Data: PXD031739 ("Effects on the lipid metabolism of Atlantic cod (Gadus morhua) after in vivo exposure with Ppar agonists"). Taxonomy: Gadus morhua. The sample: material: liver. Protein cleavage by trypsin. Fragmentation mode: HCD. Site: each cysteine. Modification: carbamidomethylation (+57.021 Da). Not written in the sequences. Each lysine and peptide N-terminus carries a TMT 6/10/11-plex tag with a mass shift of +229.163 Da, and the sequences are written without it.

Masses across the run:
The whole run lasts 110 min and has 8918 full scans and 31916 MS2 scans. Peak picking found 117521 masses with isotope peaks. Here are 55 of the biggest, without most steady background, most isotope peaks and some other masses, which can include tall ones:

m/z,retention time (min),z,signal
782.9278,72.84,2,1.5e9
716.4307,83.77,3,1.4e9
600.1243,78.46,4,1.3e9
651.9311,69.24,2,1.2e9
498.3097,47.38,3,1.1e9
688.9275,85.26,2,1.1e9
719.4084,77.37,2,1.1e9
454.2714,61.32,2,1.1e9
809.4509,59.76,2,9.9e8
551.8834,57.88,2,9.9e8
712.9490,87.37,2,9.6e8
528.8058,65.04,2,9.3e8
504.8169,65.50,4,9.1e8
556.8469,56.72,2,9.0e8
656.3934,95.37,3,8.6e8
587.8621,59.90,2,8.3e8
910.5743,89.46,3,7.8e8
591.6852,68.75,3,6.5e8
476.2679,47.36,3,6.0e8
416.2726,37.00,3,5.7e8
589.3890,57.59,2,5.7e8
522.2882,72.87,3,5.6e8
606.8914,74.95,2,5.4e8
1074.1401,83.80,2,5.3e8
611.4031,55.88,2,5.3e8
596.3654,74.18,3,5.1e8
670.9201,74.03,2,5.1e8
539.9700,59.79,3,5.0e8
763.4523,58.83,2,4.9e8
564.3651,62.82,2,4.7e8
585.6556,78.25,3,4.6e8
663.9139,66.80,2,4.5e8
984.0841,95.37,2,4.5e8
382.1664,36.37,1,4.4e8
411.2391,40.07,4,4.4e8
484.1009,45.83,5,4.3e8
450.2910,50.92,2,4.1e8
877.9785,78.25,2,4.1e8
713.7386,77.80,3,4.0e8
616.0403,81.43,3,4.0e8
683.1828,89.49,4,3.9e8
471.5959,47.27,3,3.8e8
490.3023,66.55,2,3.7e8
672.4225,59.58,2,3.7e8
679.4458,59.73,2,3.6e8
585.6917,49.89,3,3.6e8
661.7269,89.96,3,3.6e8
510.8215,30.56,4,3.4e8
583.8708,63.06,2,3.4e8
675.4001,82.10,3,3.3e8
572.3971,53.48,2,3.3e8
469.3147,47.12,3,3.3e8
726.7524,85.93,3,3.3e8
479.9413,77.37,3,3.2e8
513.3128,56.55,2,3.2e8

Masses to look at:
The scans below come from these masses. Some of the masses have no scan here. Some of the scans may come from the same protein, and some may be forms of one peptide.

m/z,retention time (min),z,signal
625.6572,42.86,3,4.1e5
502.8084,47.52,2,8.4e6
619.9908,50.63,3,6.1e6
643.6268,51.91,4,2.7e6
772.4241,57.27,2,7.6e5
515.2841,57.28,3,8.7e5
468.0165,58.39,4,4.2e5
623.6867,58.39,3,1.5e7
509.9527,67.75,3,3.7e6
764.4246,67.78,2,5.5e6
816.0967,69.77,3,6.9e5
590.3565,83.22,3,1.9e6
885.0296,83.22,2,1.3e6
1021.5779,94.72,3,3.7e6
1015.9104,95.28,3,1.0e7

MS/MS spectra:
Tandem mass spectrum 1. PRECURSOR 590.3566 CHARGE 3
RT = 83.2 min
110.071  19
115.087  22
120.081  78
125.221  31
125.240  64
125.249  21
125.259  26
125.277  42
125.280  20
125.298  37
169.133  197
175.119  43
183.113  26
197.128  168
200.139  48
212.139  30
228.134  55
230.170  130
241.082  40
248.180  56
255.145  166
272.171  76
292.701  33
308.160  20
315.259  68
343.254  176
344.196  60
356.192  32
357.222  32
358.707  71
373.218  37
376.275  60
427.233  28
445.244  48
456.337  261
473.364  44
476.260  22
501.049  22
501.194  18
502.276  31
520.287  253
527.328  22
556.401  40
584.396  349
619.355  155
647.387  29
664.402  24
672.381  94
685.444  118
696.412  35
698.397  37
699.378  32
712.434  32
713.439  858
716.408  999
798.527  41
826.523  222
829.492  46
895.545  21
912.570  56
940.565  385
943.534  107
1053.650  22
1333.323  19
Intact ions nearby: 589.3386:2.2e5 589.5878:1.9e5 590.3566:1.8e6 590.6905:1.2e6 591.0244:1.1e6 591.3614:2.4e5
Suggested sequence: ILQEINIPVFTPR (confident, 99%)
Peak labels:
175.119 y1 +R
272.171 y2 +P
373.218 y3 +T
520.287 y4 +F
619.355 y5 +V
716.408 y6 +P
358.707 y6 2+
829.492 y7 +I
943.534 y8 +N
343.254 b1 +I
456.337 b2 +L
584.396 b3 +Q
713.439 b4 +E
826.523 b5 +I
940.565 b6 +N
1053.650 b7 +I
255.145 y2-NH3
356.192 y3-NH3
502.276 y4-H2O
698.397 y6-H2O
699.378 y6-NH3
696.412 b4-NH3
315.259 a1
556.401 a3
685.444 a4
798.527 a5
912.570 a6
169.133 internal-PV-CO
197.128 internal-PV
200.139 internal-IN-CO
228.134 internal-IN
344.196 internal-PVF
445.244 internal-PVFT
120.081 Imm-F
230.170 whole tag

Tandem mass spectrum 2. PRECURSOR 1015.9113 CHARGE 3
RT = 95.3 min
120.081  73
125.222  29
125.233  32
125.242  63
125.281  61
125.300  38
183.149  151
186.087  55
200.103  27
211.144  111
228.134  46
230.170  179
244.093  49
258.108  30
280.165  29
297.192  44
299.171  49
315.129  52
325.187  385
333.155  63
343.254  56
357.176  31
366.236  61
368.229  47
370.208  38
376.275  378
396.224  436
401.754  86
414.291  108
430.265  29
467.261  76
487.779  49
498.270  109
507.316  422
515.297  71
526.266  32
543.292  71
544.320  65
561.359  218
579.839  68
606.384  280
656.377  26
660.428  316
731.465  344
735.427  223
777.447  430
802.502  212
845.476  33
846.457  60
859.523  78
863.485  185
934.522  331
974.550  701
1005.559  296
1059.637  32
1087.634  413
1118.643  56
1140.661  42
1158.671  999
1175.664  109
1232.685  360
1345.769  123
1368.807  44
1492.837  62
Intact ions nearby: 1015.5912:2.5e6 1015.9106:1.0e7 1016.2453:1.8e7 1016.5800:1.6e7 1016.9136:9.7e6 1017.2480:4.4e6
Suggested sequence: LAFVAAGDLAPINAFIGGLAAQEVMK (confident, 99%)
Peak labels:
376.275 y1 +K
507.316 y2 +M
606.384 y3 +V
735.427 y4 +E
863.485 y5 +Q
934.522 y6 +A
1005.559 y7 +A
1118.643 y8 +L
1175.664 y9 +G
1232.685 y10 +G
1345.769 y11 +I
1492.837 y12 +F
343.254 b1 +L
414.291 b2 +A
561.359 b3 +F
660.428 b4 +V
731.465 b5 +A
802.502 b6 +A
859.523 b7 +G
974.550 b8 +D
1087.634 b9 +L
1158.671 b10 +A
1368.807 b12 +PI
845.476 y5-H2O
846.457 y5-NH3
1140.661 b10-H2O
1059.637 a9
183.149 internal-PI-CO
186.087 internal-NA
200.103 internal-AQ
211.144 internal-PI
228.134 internal-IN
244.093 internal-AGD
258.108 internal-QE
299.171 internal-INA
315.129 internal-AAGD
325.187 internal-PIN
333.155 internal-NAF
357.176 internal-QEV
396.224 internal-APIN
543.292 internal-PINAF
656.377 internal-PINAFI
120.081 Imm-F
230.170 whole tag

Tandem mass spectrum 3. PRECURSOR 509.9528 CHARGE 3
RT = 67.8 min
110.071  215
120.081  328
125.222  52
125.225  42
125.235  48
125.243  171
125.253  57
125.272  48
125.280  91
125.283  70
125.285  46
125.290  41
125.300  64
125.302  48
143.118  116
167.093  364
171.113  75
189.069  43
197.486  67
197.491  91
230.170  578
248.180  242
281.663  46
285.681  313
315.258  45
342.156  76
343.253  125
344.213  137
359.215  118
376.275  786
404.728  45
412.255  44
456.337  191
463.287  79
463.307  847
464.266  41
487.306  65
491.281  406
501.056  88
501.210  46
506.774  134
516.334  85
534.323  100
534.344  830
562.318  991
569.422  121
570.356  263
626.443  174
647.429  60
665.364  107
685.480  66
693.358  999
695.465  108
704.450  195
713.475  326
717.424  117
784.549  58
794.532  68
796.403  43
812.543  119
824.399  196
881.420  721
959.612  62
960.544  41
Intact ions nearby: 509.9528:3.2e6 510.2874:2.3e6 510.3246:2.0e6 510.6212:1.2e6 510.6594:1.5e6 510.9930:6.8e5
Suggested sequence: NFAMMGLASK (confident, 99%)
Peak labels:
376.275 y1 +K
463.307 y2 +S
534.344 y3 +A
647.429 y4 +L
704.450 y5 +G
344.213 b1 +N
491.281 b2 +F
562.318 b3 +A
693.358 b4 +M
824.399 b5 +M
881.420 b6 +G
516.334 y3-H2O
463.287 a2
534.323 a3
665.364 a4
796.403 a5
143.118 internal-GL-CO
171.113 internal-GL
189.069 internal-MG
120.081 Imm-F
230.170 whole tag

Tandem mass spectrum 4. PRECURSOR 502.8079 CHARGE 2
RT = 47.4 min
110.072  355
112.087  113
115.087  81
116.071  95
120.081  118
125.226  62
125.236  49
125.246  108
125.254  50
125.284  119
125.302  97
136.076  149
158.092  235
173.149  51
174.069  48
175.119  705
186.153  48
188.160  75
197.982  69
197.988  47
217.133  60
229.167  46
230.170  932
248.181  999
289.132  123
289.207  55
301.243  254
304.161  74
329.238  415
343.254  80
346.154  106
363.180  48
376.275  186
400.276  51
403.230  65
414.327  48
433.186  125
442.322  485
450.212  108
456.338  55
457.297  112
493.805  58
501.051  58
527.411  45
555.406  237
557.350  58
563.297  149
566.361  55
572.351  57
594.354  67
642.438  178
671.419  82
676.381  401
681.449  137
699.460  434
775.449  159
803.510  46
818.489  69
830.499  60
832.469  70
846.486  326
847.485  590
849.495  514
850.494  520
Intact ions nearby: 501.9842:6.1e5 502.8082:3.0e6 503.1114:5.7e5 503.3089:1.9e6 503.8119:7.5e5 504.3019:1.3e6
Suggested sequence: VLISGMR (confident, 99%)
Peak labels:
175.119 y1 +R
363.180 y3 +GM
450.212 y4 +S
563.297 y5 +I
676.381 y6 +L
329.238 b1 +V
442.322 b2 +L
555.406 b3 +I
642.438 b4 +S
699.460 b5 +G
830.499 b6 +M
158.092 y1-NH3
289.132 y2-NH3
346.154 y3-NH3
433.186 y4-NH3
681.449 b5-H2O
301.243 a1
414.327 a2
527.411 a3
493.805 precursor-H2O 2+
112.087 Imm-R-NH3
230.170 whole tag

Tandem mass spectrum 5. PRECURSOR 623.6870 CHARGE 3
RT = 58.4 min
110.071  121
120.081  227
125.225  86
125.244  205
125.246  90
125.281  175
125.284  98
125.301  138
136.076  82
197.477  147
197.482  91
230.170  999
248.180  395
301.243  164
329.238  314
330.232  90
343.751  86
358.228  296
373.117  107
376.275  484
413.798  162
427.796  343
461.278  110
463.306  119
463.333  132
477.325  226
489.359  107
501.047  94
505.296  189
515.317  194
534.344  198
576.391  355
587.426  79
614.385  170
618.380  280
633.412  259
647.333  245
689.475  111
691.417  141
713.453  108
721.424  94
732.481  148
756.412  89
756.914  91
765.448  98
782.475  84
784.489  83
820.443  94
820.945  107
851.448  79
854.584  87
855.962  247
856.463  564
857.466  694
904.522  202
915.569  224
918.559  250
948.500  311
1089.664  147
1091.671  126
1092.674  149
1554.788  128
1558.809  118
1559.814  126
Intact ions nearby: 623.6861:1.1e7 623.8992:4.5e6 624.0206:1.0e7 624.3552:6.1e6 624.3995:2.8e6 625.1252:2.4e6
Suggested sequence: QFLFRPCDVTK (confident, 99%)
Peak labels:
376.275 y1 +K
477.325 y2 +T
576.391 y3 +V
691.417 y4 +D
851.448 y5 +C
948.500 y6 +P
756.412 y10 2+
358.228 b1 +Q
505.296 b2 +F
618.380 b3 +L
765.448 b4 +F
461.278 b5 2+ +R
647.333 b8 2+ +PCD
904.522 b5-NH3
330.232 a1
373.117 internal-PCD
120.081 Imm-F
230.170 whole tag
756.914 y10 2+ isotope

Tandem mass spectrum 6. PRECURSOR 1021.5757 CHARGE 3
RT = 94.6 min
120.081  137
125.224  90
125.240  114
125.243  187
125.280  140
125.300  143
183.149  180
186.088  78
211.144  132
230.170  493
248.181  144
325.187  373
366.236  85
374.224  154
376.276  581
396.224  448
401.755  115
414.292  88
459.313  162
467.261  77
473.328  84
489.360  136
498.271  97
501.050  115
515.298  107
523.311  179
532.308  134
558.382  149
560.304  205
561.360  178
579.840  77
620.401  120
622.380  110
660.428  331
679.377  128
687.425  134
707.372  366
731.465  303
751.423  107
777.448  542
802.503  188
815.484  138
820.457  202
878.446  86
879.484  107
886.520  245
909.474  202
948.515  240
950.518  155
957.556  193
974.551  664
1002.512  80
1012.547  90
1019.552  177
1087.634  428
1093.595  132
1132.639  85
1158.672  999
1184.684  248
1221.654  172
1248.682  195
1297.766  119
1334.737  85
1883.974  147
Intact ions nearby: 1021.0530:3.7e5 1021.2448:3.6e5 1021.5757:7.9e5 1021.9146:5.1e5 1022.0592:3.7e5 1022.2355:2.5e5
Suggested sequence: LAFVAAGDLAPINAFIGGLAAQEVM(+15.99)K picked at isotope +1 (confident, 98%)
Peak labels:
376.276 y1 +K
523.311 y2 +M(+15.99)
622.380 y3 +V
751.423 y4 +E
879.484 y5 +Q
950.518 y6 +A
1248.682 y10
414.292 b2 +LA
561.360 b3 +F
660.428 b4 +V
731.465 b5 +A
802.503 b6 +A
974.551 b8 +GD
1087.634 b9 +L
1158.672 b10 +A
459.313 y2-CH4SO
558.382 y3-CH4SO
687.425 y4-CH4SO
815.484 y5-CH4SO
886.520 y6-CH4SO
957.556 y7-CH4SO
1184.684 y10-CH4SO
1297.766 y11-CH4SO
1093.595 y19-NH3 2+
325.187 internal-PIN
396.224 internal-APIN
120.081 Imm-F
230.170 whole tag

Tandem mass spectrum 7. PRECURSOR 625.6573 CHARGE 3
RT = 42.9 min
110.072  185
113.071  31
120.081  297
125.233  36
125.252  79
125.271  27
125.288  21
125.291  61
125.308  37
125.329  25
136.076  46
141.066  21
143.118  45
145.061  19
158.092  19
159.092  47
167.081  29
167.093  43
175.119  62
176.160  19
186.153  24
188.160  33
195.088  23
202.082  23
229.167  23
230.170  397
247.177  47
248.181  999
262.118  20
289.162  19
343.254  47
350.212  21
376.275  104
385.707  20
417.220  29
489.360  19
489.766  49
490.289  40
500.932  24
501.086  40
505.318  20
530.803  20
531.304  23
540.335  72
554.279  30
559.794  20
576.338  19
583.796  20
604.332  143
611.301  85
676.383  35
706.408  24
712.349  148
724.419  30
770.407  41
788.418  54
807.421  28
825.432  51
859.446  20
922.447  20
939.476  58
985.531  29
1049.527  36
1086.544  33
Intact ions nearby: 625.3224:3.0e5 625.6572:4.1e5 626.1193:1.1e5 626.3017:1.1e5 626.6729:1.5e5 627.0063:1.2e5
Suggested sequence: LM(+15.99)NPSFNITGHQNR picked at isotope +1 (confident, 99%)
Peak labels:
175.119 y1 +R
289.162 y2 +N
417.220 y3 +Q
554.279 y4 +H
611.301 y5 +G
712.349 y6 +T
825.432 y7 +I
939.476 y8 +N
1086.544 y9 +F
343.254 b1 +L
490.289 b2 +M(+15.99)
604.332 b3 +N
788.418 b5 +PS
1049.527 b7 +FN
158.092 y1-NH3
807.421 y7-H2O
922.447 y8-NH3
540.335 b3-CH4SO
724.419 b5-CH4SO
770.407 b5-H2O
985.531 b7-CH4SO
576.338 a3
110.072 Imm-H
120.081 Imm-F
230.170 whole tag

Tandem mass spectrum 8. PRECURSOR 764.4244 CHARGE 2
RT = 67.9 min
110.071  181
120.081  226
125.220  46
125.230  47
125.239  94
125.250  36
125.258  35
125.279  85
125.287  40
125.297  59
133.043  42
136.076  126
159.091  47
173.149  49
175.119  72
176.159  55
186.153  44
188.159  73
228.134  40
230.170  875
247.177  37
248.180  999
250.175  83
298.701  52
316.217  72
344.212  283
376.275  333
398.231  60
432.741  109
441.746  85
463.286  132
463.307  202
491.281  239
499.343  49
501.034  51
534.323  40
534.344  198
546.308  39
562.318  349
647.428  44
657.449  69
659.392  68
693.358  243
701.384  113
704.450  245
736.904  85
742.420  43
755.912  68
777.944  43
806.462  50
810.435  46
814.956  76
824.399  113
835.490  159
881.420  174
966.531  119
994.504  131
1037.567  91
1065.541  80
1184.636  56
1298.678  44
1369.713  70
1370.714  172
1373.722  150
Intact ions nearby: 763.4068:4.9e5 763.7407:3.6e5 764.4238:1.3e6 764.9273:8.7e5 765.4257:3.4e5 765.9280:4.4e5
The same neutral mass as scan 3, in a different charge state and at about the same time. The peaks in common include that scan's b4, b5, b6, y1, y2, y3, y4 and y5.
Suggested sequence: NFAMMGLASK (confident, 99%)
Peak labels:
376.275 y1 +K
463.307 y2 +S
534.344 y3 +A
647.428 y4 +L
704.450 y5 +G
835.490 y6 +M
966.531 y7 +M
1037.567 y8 +A
1184.636 y9 +F
344.212 b1 +N
491.281 b2 +F
562.318 b3 +A
693.358 b4 +M
824.399 b5 +M
881.420 b6 +G
994.504 b7 +L
1065.541 b8 +A
316.217 a1
463.286 a2
534.323 a3
755.912 precursor-NH3 2+
120.081 Imm-F
230.170 whole tag

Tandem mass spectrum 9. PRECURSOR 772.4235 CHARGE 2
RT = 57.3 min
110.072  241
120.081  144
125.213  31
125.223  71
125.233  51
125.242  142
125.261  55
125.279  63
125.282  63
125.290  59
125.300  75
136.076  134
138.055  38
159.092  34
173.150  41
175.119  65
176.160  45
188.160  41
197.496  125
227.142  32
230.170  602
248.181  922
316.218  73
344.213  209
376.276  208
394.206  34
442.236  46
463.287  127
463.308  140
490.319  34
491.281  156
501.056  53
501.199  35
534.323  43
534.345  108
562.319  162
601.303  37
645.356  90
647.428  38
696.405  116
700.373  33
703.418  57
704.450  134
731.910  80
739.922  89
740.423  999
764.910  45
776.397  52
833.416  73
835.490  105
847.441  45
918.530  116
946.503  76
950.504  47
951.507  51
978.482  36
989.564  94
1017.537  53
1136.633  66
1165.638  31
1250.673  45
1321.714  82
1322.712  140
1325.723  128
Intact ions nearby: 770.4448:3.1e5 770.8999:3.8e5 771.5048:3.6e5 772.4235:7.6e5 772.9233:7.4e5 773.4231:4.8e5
Compared with scan 3, the neutral mass is about 16.00 Da heavier. Recurring here: that scan's b1, b2, b3, y1, y2, y3, y4 and y5.
Suggested sequence: NFAM(+15.99)MGLASK (fairly confident, 95%)
Peak labels:
376.276 y1 +K
463.308 y2 +S
534.345 y3 +A
647.428 y4 +L
704.450 y5 +G
835.490 y6 +M
344.213 b1 +N
491.281 b2 +F
562.319 b3 +A
918.530 y7-CH4SO
989.564 y8-CH4SO
1136.633 y9-CH4SO
645.356 b4-CH4SO
776.397 b5-CH4SO
833.416 b6-CH4SO
946.503 b7-CH4SO
1017.537 b8-CH4SO
316.218 a1
463.287 a2
534.323 a3
740.423 precursor-CH4SO 2+
120.081 Imm-F
230.170 whole tag

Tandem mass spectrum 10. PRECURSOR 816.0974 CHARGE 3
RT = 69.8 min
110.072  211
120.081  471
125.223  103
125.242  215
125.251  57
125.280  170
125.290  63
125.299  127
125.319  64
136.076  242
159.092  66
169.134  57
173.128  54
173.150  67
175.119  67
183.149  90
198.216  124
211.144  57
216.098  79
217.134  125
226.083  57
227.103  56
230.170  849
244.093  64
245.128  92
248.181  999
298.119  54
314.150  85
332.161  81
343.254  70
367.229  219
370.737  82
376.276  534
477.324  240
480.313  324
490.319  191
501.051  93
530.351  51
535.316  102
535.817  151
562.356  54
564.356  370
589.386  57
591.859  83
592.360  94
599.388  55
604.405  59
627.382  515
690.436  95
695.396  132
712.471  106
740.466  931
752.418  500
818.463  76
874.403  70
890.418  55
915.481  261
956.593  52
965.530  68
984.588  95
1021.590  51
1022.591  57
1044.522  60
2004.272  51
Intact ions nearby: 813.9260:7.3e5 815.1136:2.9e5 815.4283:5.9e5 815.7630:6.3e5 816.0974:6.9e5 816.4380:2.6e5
Suggested sequence: HLFLPFSSQNEYGMSTK picked at isotope +2 (confident, 98%)
Peak labels:
376.276 y1 +K
477.324 y2 +T
564.356 y3 +S
695.396 y4 +M
752.418 y5 +G
915.481 y6 +Y
1044.522 y7 +E
367.229 b1 +H
480.313 b2 +L
627.382 b3 +F
740.466 b4 +L
370.737 b4 2+
984.588 b6 +PF
599.388 a3
712.471 a4
956.593 a6
183.149 internal-LP-CO
211.144 internal-LP
216.098 internal-SQ
217.134 internal-PF-CO
226.083 internal-NE-H2O
244.093 internal-NE
245.128 internal-PF
314.150 internal-PFS-H2O
332.161 internal-PFS
110.072 Imm-H
120.081 Imm-F
136.076 Imm-Y
230.170 whole tag

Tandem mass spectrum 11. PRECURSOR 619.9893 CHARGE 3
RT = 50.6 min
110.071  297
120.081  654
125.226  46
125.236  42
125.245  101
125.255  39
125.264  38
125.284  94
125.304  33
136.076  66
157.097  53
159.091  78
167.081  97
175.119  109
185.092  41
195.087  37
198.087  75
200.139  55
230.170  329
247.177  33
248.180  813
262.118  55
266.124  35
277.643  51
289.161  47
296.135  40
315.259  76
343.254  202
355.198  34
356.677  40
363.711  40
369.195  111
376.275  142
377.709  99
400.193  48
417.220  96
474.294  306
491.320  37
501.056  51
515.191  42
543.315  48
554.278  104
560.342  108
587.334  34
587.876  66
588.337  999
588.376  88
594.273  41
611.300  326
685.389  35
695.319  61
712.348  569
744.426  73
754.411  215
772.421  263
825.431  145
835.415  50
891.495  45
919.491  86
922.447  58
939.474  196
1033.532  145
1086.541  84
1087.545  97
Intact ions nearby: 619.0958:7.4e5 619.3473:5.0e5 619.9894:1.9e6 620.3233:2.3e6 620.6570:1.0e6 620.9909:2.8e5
Suggested sequence: LMNPSFNITGHQNR (confident, 99%)
Peak labels:
175.119 y1 +R
289.161 y2 +N
417.220 y3 +Q
554.278 y4 +H
277.643 y4 2+
611.300 y5 +G
712.348 y6 +T
356.677 y6 2+
825.431 y7 +I
939.474 y8 +N
1086.541 y9 +F
343.254 b1 +L
474.294 b2 +M
588.337 b3 +N
685.389 b4 +P
772.421 b5 +S
919.491 b6 +F
1033.532 b7 +N
400.193 y3-NH3
594.273 y5-NH3
695.319 y6-NH3
922.447 y8-NH3
754.411 b5-H2O
315.259 a1
560.342 a3
744.426 a5
891.495 a6
157.097 internal-PS-CO
167.081 internal-PS-H2O
185.092 internal-PS
195.087 internal-GH
262.118 internal-FN
266.124 internal-HQ
296.135 internal-TGH
110.071 Imm-H
120.081 Imm-F
230.170 whole tag
1087.545 y9 isotope

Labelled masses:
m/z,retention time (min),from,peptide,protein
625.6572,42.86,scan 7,LM(+15.99)NPSFNITGHQNR picked at isotope +1,uba1
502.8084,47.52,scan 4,VLISGMR,uba1
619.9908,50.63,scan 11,LMNPSFNITGHQNR,uba1
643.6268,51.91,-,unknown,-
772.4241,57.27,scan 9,NFAM(+15.99)MGLASK,uba1
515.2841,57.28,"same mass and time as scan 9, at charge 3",NFAM(+15.99)MGLASK,uba1
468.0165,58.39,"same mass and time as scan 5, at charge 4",QFLFRPCDVTK,uba1
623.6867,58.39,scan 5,QFLFRPCDVTK,uba1
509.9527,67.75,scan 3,NFAMMGLASK,uba1
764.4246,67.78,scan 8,NFAMMGLASK,uba1
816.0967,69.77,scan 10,HLFLPFSSQNEYGMSTK picked at isotope +2,"Apolipoprotein Bb, tandem duplicate 1 (A0A8C5AY83)"
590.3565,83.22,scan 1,ILQEINIPVFTPR,uba1
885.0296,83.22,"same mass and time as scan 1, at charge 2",ILQEINIPVFTPR,uba1
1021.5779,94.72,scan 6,LAFVAAGDLAPINAFIGGLAAQEVM(+15.99)K picked at isotope +1,uba1
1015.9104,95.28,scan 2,LAFVAAGDLAPINAFIGGLAAQEVMK,uba1

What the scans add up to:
- Scans 1, 2, 3, 4, 5, 6, 7, 8, 9 and 11: 6 peptides of E1 ubiquitin-activating enzyme (uba1, A0A8C5C4J7). These scans cover residues 105-111, 416-441, 517-526, 546-556, 568-581 and 820-832 of its 1088 residues.